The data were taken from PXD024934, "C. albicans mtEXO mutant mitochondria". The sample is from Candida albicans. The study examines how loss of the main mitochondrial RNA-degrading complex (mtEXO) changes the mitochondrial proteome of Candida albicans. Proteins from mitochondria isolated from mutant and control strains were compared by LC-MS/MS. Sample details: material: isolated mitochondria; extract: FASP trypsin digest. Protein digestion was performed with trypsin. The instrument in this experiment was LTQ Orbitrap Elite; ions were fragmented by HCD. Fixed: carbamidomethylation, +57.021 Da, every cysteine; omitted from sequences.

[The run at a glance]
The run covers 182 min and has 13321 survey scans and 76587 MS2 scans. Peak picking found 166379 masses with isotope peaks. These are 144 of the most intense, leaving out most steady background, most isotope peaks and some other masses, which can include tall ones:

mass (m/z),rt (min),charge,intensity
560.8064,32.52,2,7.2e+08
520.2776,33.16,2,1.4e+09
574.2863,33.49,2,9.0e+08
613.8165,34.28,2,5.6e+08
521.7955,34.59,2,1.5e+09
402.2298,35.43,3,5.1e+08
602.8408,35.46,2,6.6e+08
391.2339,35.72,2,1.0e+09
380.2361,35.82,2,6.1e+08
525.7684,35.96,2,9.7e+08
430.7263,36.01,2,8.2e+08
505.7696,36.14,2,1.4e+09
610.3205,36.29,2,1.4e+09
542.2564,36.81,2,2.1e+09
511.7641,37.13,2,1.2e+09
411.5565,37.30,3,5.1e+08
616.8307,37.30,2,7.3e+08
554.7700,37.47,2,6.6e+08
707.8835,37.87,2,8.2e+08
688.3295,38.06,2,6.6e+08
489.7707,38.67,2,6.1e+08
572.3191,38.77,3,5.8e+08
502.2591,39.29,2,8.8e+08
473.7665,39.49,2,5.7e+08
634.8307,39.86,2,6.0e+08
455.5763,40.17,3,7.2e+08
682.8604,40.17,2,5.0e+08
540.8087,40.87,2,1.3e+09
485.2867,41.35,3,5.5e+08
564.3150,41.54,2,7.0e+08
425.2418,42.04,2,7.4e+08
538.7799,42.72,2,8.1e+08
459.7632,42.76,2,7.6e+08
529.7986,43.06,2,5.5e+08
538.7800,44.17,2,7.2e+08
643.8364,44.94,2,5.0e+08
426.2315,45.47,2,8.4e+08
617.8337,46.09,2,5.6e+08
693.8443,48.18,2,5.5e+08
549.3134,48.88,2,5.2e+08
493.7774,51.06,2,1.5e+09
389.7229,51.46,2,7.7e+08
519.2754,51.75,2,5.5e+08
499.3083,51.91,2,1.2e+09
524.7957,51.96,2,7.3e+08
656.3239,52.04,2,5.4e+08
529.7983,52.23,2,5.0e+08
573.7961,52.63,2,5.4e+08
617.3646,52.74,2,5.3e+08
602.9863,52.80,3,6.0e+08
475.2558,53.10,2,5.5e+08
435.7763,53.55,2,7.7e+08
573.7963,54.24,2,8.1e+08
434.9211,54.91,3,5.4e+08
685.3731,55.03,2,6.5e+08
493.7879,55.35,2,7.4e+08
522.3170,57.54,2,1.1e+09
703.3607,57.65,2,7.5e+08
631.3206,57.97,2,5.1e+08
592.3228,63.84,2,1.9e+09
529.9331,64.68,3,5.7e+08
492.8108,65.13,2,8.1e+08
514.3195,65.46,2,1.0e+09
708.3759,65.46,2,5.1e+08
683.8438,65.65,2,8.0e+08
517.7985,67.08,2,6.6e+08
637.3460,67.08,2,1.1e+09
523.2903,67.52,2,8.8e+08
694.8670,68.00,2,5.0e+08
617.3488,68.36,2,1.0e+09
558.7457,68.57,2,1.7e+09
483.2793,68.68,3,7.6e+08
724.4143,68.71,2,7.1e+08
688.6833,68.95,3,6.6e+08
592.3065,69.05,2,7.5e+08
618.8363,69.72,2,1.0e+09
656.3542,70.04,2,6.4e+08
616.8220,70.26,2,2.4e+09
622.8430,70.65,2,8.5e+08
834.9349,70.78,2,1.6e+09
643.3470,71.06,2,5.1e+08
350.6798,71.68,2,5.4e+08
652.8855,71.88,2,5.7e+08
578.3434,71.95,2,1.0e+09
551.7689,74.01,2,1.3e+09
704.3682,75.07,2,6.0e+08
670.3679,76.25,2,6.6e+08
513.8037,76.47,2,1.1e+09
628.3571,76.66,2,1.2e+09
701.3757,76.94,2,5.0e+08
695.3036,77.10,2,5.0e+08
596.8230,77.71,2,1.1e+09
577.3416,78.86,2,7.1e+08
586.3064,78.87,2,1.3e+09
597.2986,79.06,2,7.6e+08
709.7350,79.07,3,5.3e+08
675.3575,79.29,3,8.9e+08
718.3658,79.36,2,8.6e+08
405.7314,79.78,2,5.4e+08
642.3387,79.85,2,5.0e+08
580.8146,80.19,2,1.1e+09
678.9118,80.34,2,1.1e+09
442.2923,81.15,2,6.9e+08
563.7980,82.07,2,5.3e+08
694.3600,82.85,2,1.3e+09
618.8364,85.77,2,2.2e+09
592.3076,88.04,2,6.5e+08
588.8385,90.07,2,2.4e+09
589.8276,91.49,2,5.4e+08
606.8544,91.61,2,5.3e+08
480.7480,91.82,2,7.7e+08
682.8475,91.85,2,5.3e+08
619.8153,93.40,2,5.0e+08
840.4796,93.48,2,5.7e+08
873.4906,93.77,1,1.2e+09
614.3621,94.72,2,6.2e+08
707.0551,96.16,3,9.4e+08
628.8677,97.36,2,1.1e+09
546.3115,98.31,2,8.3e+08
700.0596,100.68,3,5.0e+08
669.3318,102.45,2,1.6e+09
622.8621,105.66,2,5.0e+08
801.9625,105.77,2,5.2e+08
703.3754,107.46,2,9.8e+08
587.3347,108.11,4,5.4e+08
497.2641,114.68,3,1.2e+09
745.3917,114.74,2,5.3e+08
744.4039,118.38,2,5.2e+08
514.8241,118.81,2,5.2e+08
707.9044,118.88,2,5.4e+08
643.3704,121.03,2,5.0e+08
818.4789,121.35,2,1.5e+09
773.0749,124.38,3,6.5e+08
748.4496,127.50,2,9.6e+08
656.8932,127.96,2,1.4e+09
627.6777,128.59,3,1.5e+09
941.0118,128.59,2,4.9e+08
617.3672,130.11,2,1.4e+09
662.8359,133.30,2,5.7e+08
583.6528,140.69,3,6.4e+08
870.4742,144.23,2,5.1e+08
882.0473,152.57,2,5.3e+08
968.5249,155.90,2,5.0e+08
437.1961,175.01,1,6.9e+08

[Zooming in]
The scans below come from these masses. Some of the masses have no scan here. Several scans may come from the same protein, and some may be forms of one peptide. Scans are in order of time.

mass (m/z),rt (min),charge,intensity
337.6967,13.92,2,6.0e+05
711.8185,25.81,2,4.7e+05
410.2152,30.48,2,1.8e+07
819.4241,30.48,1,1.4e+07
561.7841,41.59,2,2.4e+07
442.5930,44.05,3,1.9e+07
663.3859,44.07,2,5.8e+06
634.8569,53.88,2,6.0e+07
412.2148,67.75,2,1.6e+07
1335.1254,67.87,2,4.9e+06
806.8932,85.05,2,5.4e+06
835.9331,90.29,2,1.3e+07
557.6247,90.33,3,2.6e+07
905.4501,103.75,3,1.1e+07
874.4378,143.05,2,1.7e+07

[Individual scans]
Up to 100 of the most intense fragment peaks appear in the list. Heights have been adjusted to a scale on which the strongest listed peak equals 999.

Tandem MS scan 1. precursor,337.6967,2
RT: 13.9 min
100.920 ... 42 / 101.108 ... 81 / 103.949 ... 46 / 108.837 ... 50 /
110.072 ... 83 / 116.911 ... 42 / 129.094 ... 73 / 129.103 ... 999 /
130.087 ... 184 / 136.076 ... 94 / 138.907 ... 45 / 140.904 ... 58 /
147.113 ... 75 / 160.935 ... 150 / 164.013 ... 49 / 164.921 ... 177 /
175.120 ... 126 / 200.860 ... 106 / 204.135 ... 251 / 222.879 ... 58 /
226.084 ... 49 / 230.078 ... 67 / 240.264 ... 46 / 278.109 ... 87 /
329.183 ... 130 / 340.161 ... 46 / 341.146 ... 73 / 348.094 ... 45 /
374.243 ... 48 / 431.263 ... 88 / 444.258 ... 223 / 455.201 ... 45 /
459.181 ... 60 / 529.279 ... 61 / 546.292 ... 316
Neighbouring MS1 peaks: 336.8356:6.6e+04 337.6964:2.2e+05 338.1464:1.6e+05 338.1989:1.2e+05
Call: KDGGIGK
ID confidence: strong
Fragment annotation:
147.113	y1
204.135	y2
374.243	y4
431.263	y5
546.292	y6
129.103	y1-H2O
130.087	y1-NH3
340.161	b4-H2O
341.146	b4-NH3
101.108	a1
329.183	prec-NH3^2
230.078	DGG internal

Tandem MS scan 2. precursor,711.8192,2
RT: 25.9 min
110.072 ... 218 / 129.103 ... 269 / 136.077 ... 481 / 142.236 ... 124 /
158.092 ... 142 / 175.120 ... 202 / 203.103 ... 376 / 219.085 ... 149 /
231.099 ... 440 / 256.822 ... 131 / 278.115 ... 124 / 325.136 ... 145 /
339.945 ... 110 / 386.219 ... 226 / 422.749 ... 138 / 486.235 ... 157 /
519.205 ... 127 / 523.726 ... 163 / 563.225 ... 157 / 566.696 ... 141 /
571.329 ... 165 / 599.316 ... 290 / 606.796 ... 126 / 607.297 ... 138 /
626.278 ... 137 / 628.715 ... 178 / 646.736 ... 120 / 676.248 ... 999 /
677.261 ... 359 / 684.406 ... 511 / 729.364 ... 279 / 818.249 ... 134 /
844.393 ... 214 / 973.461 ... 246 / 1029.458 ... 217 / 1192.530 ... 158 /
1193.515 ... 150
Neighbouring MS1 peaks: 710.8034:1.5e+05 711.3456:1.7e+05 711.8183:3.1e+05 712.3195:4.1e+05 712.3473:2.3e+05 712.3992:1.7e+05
Call: TEYGGADGGQTPGGR
ID confidence: strong
Fragment annotation:
175.120	y1
386.219	y4
729.364	y8
844.393	y9
1029.458	y12
1192.530	y13
231.099	b2
158.092	y1-NH3
676.248	b7-H2O
203.103	a2
278.115	YGG internal
136.077	Imm-Y

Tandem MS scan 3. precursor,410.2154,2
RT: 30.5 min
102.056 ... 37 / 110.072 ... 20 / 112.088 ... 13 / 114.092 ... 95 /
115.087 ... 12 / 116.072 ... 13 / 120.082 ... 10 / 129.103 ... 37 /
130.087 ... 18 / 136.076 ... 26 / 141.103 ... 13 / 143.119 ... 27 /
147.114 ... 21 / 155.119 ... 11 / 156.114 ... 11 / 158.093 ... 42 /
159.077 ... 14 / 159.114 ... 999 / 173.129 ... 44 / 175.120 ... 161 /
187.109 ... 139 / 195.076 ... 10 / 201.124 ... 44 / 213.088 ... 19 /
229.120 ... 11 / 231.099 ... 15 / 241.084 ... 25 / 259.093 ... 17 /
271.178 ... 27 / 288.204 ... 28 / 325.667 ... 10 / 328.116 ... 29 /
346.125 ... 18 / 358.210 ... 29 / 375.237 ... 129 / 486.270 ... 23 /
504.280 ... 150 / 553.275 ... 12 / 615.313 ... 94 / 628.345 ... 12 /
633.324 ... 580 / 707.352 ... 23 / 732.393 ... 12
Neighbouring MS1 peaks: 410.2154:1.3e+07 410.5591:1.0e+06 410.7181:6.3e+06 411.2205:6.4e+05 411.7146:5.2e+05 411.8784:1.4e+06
Call: SVEESLR
ID confidence: very strong
Fragment annotation:
175.120	y1
288.204	y2
375.237	y3
504.280	y4
633.324	y5
732.393	y6
187.109	b2
158.093	y1-NH3
271.178	y2-NH3
358.210	y3-NH3
486.270	y4-H2O
615.313	y5-H2O
159.114	a2
173.129	SL-CO internal
201.124	SL internal
229.120	VE internal
231.099	EE-CO internal
241.084	EE-H2O internal
259.093	EE internal
328.116	EES-H2O internal
346.125	EES internal
102.056	Imm-E
112.088	Imm-R-NH3

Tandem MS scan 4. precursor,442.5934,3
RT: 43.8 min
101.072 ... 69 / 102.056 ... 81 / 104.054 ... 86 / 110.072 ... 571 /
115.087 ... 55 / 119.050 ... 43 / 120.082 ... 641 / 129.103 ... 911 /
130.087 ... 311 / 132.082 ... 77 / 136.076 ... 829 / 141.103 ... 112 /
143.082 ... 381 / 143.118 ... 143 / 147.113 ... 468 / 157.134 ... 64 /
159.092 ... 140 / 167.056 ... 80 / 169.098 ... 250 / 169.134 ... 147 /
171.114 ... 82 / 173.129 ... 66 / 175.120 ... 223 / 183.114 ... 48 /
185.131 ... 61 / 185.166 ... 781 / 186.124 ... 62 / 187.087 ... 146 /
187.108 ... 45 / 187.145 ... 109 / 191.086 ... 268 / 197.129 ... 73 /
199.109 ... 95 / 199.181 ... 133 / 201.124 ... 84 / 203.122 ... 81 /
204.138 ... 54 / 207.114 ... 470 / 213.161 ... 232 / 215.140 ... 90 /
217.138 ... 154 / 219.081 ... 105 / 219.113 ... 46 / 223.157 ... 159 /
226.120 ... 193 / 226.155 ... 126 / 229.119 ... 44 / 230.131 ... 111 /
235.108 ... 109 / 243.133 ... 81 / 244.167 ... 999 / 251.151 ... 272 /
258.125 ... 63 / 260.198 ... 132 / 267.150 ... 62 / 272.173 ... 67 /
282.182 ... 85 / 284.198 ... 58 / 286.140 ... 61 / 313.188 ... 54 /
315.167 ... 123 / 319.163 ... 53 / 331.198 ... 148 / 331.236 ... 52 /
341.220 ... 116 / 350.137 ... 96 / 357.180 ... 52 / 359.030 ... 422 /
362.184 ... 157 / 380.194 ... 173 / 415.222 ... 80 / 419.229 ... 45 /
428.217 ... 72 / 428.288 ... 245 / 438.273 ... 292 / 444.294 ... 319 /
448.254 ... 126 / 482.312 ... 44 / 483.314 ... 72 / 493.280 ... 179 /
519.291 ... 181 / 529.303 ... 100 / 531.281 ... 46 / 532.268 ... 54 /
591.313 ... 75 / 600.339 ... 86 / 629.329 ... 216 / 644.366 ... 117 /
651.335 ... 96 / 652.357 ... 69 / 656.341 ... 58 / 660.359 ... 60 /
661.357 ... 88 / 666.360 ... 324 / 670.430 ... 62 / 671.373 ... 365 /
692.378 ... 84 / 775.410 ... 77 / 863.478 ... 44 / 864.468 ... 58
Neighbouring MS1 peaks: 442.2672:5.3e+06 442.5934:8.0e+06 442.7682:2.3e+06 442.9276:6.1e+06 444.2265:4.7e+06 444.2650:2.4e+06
Call: HLELYNKPALK
ID confidence: very strong
Fragment annotation:
147.113	y1
260.198	y2
331.236	y3
428.288	y4
670.430	y6
251.151	b2
380.194	b3
493.280	b4
656.341	b5
129.103	y1-H2O
130.087	y1-NH3
529.303	y9-H2O^2
362.184	b3-H2O
223.157	a2
282.182	PAL internal
519.291	LYNK internal
102.056	Imm-E
110.072	Imm-H
136.076	Imm-Y

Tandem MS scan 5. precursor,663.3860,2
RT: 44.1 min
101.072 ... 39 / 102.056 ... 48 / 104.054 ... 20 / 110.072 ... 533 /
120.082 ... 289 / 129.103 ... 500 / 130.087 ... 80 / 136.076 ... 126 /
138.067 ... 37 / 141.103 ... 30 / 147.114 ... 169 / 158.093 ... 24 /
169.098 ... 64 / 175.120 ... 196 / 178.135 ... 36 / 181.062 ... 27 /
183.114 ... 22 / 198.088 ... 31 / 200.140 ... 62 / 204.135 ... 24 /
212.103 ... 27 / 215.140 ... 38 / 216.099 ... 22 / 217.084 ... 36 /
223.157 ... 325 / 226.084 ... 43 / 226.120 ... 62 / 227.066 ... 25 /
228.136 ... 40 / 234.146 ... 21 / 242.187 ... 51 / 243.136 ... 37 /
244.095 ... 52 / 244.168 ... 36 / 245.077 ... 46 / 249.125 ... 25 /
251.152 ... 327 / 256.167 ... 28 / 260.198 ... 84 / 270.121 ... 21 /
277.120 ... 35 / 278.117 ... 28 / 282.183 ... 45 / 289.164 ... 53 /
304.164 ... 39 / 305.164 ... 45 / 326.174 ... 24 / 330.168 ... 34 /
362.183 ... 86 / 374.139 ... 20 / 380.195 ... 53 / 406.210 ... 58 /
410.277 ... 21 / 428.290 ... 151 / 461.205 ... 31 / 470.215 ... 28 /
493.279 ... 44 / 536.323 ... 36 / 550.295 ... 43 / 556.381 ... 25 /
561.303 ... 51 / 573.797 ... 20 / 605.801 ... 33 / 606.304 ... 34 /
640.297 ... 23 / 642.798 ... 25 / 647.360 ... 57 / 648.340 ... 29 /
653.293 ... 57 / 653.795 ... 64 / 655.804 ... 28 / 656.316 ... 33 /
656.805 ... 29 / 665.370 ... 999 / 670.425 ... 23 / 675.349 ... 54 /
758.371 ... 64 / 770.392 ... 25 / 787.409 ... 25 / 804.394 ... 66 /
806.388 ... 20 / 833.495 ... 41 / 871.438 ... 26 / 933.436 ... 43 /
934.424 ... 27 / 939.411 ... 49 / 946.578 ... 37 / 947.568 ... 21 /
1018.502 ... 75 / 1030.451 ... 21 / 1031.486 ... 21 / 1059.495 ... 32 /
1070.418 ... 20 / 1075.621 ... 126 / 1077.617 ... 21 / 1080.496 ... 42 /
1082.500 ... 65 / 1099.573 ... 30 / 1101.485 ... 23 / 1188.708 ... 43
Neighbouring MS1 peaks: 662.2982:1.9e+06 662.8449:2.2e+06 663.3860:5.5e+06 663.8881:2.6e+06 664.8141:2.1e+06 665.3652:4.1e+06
The same neutral mass as scan 4, at another charge and at about the same time. The peaks in common include that scan's b2, b3, b4, y1, y2, y4 and y6.
Call: HLELYNKPALK
ID confidence: very strong
Fragment annotation:
147.114	y1
260.198	y2
428.290	y4
556.381	y5
670.425	y6
833.495	y7
946.578	y8
1075.621	y9
1188.708	y10
251.152	b2
380.195	b3
493.279	b4
770.392	b6
129.103	y1-H2O
130.087	y1-NH3
242.187	y2-H2O
410.277	y4-H2O
362.183	b3-H2O
223.157	a2
282.183	PAL internal
406.210	YNK internal
102.056	Imm-E
110.072	Imm-H
136.076	Imm-Y

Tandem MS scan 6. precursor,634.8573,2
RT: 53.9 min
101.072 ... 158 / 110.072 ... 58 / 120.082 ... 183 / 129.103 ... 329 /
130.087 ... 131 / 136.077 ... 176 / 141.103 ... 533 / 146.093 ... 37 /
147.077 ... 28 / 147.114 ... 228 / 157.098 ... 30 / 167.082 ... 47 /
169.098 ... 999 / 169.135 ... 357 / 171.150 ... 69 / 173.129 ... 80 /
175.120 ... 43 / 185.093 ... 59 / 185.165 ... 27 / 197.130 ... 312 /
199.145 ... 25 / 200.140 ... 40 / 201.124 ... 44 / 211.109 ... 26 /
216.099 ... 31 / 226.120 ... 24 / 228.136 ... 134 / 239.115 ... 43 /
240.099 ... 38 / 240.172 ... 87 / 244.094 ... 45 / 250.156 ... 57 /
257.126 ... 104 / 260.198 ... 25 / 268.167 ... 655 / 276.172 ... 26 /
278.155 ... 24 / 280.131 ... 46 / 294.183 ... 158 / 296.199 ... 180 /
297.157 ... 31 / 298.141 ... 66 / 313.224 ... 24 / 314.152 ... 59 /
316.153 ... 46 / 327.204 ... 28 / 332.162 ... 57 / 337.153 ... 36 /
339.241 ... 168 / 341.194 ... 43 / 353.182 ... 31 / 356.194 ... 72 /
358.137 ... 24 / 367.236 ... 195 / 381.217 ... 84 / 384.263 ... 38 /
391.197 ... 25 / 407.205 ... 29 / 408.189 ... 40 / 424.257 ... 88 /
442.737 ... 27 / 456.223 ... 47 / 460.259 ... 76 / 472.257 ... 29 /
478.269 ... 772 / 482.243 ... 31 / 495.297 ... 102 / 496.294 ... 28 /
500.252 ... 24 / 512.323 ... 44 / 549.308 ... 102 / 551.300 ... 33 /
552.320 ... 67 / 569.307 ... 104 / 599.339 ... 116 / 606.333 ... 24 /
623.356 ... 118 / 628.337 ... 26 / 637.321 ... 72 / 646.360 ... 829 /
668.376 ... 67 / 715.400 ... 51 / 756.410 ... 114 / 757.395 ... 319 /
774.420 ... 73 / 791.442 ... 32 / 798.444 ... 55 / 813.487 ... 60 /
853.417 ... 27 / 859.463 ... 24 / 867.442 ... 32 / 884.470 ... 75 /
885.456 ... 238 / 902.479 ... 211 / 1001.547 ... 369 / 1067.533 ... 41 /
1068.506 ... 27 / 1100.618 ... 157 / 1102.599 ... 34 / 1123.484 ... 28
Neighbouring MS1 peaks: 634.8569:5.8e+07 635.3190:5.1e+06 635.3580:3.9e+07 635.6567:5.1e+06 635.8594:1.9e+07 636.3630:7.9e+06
Call: APVVQQPAPSFK
ID confidence: very strong
Fragment annotation:
147.114	y1
294.183	y2
381.217	y3
478.269	y4
549.308	y5
646.360	y6
774.420	y7
902.479	y8
1001.547	y9
1100.618	y10
599.339	y11^2
169.098	b2
268.167	b3
367.236	b4
495.297	b5
623.356	b6
791.442	b8
129.103	y1-H2O
130.087	y1-NH3
276.172	y2-H2O
460.259	y4-H2O
756.410	y7-H2O
757.395	y7-NH3
884.470	y8-H2O
885.456	y8-NH3
442.737	y8-H2O^2
250.156	b3-H2O
606.333	b6-NH3
141.103	a2
240.172	a3
339.241	a4
157.098	PS-CO internal
167.082	PS-H2O internal
169.135	PV-CO internal
171.150	VV-CO internal
185.093	PS internal
197.130	PV internal
199.145	VV internal
200.140	VQ-CO internal
226.120	QP internal
228.136	VQ internal
257.126	QQ internal
296.199	PVV internal
297.157	QPA internal
314.152	PSF-H2O internal
327.204	VVQ internal
332.162	PSF internal
353.182	PAPS internal
356.194	VQQ internal
424.257	PVVQ internal
500.252	PAPSF internal
552.320	PVVQQ internal
101.072	Imm-Q
120.082	Imm-F
Further peaks fit a co-eluting peptide: YKGEVTASGDDLVIDGHK [z=3] - y3 341.194, y4 456.223, y5 569.307, y6 668.376

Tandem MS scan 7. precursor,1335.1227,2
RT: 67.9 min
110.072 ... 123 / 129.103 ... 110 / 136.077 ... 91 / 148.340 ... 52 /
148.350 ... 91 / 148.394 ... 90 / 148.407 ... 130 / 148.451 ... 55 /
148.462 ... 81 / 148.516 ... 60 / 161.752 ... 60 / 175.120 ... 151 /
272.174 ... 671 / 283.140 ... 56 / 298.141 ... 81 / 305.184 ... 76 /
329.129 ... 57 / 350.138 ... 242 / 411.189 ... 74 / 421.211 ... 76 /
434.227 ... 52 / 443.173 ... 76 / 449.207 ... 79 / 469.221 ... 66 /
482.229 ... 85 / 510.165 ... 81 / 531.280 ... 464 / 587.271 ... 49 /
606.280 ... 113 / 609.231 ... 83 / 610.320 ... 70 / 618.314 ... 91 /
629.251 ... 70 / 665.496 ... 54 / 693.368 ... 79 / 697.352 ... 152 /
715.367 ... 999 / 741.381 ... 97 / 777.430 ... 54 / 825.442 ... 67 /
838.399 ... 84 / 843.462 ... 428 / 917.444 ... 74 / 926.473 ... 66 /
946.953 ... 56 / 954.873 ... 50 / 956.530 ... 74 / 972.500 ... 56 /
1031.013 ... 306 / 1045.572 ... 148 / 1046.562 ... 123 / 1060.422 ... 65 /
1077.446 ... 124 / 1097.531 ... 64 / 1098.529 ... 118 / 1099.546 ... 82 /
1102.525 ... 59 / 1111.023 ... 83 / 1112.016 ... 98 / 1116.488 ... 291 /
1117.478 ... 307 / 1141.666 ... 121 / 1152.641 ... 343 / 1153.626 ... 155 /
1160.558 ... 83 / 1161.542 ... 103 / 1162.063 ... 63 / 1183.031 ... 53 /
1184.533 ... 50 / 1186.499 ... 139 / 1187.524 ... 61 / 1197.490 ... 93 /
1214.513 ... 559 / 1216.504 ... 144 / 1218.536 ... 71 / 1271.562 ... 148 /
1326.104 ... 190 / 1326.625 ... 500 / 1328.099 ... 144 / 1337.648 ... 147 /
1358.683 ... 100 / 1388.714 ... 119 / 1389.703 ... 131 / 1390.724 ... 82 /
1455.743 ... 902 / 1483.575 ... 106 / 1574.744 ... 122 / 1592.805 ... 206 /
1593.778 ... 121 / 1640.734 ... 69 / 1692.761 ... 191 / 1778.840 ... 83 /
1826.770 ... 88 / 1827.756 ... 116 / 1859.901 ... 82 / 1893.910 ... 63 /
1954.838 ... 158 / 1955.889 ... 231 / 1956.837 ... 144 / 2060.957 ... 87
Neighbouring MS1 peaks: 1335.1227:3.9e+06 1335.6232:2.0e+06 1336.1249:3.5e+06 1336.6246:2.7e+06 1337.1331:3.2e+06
Call: YGEVCPANWHPGDETIKPSPEASK
ID confidence: very strong
Fragment annotation:
305.184	y3
434.227	y4
531.280	y5
618.314	y6
715.367	y7
843.462	y8
956.530	y9
1358.683	y13
1455.743	y14
1592.805	y15
1778.840	y16
946.953	y17^2
1031.013	y19^2
1111.023	y20^2
1160.558	y21^2
350.138	b3
449.207	b4
609.231	b5
1077.446	b9
1214.513	b10
1826.770	b16
1954.838	b17
1183.031	b21^2
1218.536	b22^2
129.103	y1-H2O
697.352	y7-H2O
825.442	y8-H2O
1102.525	y20-NH3^2
1060.422	b9-NH3
1197.490	b10-NH3
421.211	a4
1326.104	prec-H2O^2
1326.625	prec-NH3^2
283.140	PAN internal
298.141	PEA internal
329.129	CPA internal
411.189	PSPE internal
443.173	CPAN internal
469.221	PANW internal
482.229	PSPEA internal
606.280	PANWH internal
110.072	Imm-H
136.077	Imm-Y

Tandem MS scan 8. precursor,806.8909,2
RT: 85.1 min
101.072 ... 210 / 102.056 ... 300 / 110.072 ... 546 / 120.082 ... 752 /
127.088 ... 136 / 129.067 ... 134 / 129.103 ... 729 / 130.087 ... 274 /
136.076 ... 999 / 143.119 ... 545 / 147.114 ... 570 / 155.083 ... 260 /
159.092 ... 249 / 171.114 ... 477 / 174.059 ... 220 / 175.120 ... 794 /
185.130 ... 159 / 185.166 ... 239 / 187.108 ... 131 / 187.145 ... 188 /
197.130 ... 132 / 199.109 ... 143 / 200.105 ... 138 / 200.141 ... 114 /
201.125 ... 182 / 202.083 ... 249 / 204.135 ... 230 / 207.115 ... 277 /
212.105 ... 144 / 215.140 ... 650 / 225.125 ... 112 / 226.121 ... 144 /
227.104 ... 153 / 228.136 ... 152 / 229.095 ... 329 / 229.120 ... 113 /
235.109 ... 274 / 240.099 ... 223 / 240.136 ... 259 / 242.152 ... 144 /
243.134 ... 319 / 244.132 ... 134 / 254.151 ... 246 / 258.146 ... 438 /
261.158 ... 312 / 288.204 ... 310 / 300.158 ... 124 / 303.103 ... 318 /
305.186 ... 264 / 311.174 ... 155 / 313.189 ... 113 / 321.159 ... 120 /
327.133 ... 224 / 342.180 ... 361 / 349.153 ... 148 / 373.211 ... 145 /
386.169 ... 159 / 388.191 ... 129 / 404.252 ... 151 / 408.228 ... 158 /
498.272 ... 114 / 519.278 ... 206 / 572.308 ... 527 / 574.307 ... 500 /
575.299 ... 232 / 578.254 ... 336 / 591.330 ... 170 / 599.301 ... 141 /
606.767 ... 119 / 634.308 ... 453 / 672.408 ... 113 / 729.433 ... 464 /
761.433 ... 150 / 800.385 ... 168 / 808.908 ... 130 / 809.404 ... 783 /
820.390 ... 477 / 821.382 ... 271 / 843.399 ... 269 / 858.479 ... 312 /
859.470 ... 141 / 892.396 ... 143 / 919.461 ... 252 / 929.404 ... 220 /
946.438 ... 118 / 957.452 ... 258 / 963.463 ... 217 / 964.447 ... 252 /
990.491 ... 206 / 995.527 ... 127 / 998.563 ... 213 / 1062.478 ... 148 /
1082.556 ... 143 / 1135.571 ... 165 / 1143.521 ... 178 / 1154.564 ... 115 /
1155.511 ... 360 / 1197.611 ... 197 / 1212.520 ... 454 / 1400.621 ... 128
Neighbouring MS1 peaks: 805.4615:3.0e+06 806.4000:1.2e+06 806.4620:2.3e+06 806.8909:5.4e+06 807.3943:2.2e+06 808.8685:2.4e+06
Call: (ac)-MEIDSHEGPSVTIR
ID confidence: strong
Fragment annotation:
175.120	y1
288.204	y2
672.408	y6
729.433	y7
858.479	y8
995.527	y9
498.272	y9^2
1082.556	y10
1197.611	y11
599.301	y11^2
174.059	b1
303.103	b2
388.191	a3
102.056	Imm-E
110.072	Imm-H

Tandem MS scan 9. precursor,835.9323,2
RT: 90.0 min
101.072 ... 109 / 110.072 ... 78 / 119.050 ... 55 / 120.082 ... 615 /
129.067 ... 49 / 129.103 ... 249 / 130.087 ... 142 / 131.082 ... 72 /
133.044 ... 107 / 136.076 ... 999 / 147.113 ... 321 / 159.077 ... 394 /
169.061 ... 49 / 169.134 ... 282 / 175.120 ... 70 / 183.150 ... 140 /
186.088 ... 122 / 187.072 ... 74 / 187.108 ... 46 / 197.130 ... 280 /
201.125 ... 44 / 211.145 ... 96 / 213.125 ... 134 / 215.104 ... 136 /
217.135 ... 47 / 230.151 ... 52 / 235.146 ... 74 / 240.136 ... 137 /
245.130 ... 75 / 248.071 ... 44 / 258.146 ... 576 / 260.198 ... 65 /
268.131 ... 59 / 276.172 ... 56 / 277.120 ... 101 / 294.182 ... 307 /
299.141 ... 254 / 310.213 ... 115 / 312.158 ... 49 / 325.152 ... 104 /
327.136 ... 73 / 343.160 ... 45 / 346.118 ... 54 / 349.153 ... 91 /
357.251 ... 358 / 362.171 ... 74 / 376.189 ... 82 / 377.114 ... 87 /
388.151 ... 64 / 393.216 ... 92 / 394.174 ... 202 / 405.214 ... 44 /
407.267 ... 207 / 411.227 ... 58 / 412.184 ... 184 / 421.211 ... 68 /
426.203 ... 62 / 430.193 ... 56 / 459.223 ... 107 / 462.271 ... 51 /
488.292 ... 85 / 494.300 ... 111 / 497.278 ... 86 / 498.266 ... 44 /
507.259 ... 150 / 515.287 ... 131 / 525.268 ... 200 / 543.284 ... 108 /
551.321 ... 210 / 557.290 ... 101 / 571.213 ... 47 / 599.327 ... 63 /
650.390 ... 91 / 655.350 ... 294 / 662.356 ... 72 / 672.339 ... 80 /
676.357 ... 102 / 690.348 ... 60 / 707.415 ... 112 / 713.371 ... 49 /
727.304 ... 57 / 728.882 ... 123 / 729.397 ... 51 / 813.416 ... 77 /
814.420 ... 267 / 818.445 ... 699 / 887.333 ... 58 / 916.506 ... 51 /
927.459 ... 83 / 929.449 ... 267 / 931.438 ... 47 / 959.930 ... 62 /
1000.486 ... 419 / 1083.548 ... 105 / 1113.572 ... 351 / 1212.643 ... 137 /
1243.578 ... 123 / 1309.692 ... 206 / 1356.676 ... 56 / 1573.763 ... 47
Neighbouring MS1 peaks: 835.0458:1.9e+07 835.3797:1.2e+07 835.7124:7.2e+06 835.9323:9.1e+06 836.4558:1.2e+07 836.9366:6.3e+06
Call: VDFPVLADTNHSLSR
ID confidence: very strong
Fragment annotation:
175.120	y1
462.271	y4
599.327	y5
713.371	y6
814.420	y7
929.449	y8
1000.486	y9
1113.572	y10
557.290	y10^2
1212.643	y11
1309.692	y12
655.350	y12^2
728.882	y13^2
215.104	b2
362.171	b3
459.223	b4
187.108	a2
310.213	PVL internal
110.072	Imm-H
120.082	Imm-F
Further peaks fit a co-eluting peptide: TGVYYGQCSELCGVNHGMMPIK [z=3] - y1 147.113, b2 159.077, b3 258.146, y2 260.198, y3 357.251, b4 421.211, y4 488.292, y6 676.357, y7 813.416, y8 927.459, y10 1083.548, y11 1243.578

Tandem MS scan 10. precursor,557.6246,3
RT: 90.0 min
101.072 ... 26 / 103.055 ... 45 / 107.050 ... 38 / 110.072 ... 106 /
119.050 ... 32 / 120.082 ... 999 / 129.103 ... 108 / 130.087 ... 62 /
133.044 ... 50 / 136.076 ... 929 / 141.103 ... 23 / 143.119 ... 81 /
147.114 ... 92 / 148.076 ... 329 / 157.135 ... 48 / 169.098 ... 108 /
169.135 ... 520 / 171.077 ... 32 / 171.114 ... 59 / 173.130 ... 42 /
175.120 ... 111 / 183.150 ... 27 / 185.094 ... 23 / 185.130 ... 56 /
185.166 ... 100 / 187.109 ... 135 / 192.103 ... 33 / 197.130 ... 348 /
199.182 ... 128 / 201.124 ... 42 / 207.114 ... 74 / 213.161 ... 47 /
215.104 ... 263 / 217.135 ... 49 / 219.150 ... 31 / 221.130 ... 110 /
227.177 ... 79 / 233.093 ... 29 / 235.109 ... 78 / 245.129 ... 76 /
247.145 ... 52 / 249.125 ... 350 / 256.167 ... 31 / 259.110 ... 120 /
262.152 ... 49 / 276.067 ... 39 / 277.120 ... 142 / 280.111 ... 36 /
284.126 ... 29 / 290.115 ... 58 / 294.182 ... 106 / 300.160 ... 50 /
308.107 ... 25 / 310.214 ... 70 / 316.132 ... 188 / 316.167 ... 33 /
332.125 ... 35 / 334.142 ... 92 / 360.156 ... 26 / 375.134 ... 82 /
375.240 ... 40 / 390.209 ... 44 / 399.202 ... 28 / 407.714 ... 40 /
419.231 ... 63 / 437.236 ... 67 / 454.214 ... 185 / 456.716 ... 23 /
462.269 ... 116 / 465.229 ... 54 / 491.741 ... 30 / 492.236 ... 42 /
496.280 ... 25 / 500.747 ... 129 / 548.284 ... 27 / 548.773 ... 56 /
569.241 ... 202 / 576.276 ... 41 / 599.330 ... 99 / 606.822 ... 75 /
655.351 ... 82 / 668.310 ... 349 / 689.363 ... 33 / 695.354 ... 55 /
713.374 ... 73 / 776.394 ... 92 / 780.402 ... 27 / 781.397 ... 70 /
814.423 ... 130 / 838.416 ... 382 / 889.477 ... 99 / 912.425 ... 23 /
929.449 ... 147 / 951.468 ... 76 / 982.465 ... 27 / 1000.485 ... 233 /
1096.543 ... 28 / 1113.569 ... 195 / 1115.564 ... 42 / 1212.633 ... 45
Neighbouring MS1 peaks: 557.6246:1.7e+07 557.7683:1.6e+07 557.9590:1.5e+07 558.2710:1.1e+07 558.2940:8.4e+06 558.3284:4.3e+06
The same neutral mass as scan 9, at another charge and at about the same time. Shared peaks include scan 9's y5, y6, y7, y8, y9, y10, y11 and y12^2.
Call: VDFPVLADTNHSLSR
ID confidence: very strong
Fragment annotation:
175.120	y1
262.152	y2
375.240	y3
462.269	y4
599.330	y5
713.374	y6
814.423	y7
407.714	y7^2
929.449	y8
465.229	y8^2
1000.485	y9
500.747	y9^2
1113.569	y10
1212.633	y11
606.822	y11^2
655.351	y12^2
437.236	y12^3
215.104	b2
245.129	y2-NH3
399.202	y7-NH3^2
912.425	y8-NH3
456.716	y8-NH3^2
491.741	y9-H2O^2
492.236	y9-NH3^2
1096.543	y10-NH3
548.284	y10-H2O^2
548.773	y10-NH3^2
187.109	a2
300.160	LAD internal
310.214	PVL internal
360.156	DFP internal
496.280	PVLAD internal
110.072	Imm-H
120.082	Imm-F

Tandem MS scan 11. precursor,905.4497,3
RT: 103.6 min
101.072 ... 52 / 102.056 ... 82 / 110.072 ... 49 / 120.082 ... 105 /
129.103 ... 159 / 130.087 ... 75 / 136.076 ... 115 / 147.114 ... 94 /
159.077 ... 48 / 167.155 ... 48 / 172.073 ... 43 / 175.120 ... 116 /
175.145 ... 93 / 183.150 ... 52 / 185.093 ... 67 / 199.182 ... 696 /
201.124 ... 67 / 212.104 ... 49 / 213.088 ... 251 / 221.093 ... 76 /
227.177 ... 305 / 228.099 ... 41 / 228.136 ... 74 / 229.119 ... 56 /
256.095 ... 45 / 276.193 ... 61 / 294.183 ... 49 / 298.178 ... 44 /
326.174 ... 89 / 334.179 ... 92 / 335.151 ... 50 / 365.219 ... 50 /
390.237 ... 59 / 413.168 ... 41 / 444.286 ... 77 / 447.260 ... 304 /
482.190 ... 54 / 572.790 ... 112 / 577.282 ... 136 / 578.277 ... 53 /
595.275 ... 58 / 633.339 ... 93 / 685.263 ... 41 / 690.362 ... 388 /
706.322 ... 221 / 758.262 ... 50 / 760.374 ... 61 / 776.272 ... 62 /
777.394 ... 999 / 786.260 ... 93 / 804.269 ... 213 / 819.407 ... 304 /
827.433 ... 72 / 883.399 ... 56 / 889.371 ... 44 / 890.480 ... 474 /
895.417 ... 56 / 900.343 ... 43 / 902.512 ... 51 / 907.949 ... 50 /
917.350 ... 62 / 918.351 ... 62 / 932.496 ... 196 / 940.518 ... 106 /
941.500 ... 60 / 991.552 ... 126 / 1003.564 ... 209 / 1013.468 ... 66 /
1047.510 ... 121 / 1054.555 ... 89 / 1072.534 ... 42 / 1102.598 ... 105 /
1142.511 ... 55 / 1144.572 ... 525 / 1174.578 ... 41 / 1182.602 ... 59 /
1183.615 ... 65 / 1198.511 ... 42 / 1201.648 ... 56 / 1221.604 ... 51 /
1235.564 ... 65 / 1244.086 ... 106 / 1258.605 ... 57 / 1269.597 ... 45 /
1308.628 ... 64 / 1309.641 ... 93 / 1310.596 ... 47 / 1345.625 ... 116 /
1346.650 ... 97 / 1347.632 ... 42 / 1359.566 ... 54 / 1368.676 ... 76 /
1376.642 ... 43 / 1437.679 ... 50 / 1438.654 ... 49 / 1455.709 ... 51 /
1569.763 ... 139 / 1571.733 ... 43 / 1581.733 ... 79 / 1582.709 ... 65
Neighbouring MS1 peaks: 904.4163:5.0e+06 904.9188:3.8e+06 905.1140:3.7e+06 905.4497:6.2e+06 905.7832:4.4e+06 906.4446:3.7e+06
Call: IIEADRELNQGESNPDIIEELCR as its M+1 isotope
ID confidence: very strong
Fragment annotation:
175.120	y1
335.151	y2
577.282	y4
706.322	y5
819.407	y6
932.496	y7
1047.510	y8
1144.572	y9
572.790	y9^2
1258.605	y10
1345.625	y11
1244.086	y21^2
227.177	b2
827.433	b7
940.518	b8
1054.555	b9
1182.602	b10
1368.676	b12
1455.709	b13
1569.763	b14
1235.564	y21-NH3^2
1221.604	b11-H2O
1437.679	b13-H2O
199.182	a2
326.174	PDI internal
101.072	Imm-Q
102.056	Imm-E
1183.615	b10 13C

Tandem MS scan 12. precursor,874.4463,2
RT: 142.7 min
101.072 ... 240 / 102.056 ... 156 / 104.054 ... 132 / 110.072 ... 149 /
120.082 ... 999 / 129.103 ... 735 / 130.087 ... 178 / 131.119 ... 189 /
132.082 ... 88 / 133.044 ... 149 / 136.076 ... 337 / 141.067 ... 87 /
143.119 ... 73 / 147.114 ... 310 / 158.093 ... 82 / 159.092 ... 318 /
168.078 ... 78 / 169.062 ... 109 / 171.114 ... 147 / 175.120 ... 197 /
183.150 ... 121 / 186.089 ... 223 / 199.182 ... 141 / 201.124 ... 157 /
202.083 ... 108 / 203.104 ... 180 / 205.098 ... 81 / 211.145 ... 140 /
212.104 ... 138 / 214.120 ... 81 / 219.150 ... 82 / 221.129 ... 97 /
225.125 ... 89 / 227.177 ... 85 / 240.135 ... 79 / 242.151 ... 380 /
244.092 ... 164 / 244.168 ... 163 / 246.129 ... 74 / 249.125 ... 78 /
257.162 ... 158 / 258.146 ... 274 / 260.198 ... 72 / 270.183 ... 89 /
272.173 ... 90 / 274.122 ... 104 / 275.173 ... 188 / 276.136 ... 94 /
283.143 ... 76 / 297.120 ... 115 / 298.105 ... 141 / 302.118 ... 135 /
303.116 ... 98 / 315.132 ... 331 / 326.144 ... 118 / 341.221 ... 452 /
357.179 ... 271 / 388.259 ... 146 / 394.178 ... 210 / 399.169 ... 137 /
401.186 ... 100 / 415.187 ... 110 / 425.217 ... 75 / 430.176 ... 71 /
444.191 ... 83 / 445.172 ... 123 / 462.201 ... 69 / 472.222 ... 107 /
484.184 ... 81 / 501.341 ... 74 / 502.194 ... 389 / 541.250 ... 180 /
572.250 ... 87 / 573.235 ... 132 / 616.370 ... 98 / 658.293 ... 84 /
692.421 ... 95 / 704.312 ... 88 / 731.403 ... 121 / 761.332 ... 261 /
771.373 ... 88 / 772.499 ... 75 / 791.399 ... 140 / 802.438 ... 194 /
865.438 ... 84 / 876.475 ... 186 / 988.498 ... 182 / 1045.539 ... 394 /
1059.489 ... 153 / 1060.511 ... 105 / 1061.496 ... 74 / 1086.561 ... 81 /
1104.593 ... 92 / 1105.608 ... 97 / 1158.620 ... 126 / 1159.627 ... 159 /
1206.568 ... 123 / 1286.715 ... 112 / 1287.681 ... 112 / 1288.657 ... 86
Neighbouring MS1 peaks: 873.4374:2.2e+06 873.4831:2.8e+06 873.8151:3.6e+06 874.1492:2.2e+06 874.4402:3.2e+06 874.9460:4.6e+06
Call: QGEFGALGWADDLIQK
ID confidence: strong
Fragment annotation:
147.114	y1
275.173	y2
388.259	y3
501.341	y4
616.370	y5
731.403	y6
802.438	y7
1045.539	y9
1158.620	y10
186.089	b2
315.132	b3
462.201	b4
129.103	y1-H2O
130.087	y1-NH3
257.162	y2-H2O
258.146	y2-NH3
168.078	b2-H2O
169.062	b2-NH3
297.120	b3-H2O
298.105	b3-NH3
444.191	b4-H2O
445.172	b4-NH3
502.194	b5-NH3
572.250	b6-H2O
573.235	b6-NH3
101.072	a1
158.093	a2
865.438	prec-H2O^2
242.151	GAL internal
276.136	FGA internal
415.187	ADDL internal
430.176	GWAD internal
102.056	Imm-E
120.082	Imm-F
159.092	Imm-W
1159.627	y10 13C

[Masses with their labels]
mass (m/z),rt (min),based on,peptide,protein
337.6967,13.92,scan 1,KDGGIGK,TSA1B
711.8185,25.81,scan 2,TEYGGADGGQTPGGR,DNA-directed RNA polymerase II subunit RPB3 (Q5A462)
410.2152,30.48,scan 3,SVEESLR,TSA1B
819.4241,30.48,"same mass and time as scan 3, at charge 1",SVEESLR,TSA1B
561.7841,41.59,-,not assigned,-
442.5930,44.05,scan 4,HLELYNKPALK,Uncharacterized protein (A0A1D8PGU5)
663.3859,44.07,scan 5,HLELYNKPALK,Uncharacterized protein (A0A1D8PGU5)
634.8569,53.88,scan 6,APVVQQPAPSFK,TSA1B
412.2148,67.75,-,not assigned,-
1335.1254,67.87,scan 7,YGEVCPANWHPGDETIKPSPEASK,TSA1B
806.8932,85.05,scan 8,(ac)-MEIDSHEGPSVTIR,DNA-directed RNA polymerase II subunit RPB3 (Q5A462)
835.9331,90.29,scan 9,VDFPVLADTNHSLSR,TSA1B
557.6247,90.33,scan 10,VDFPVLADTNHSLSR,TSA1B
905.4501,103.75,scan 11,IIEADRELNQGESNPDIIEELCR as its M+1 isotope,Uncharacterized protein (A0A1D8PGU5)
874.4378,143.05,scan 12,QGEFGALGWADDLIQK,Uncharacterized protein (A0A1D8PGU5)

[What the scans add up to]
- Scans 1, 3, 6, 7, 9 and 10: 5 peptides of Peroxiredoxin TSA1-B (TSA1B, P0CU34). These scans cover residues 2-13, 89-110, 148-154 and 165-188 of its 196 residues.
- Scans 2 and 8: 2 peptides of DNA-directed RNA polymerase II subunit RPB3 (CAALFM_C405630WA, Q5A462). These scans cover residues 1-14 and 290-304 of its 318 residues.
- Scans 4, 5, 11 and 12: 3 peptides of Uncharacterized protein (CAALFM_C203450WA, A0A1D8PGU5). These scans cover residues 301-323 and 388-414 of its 419 residues.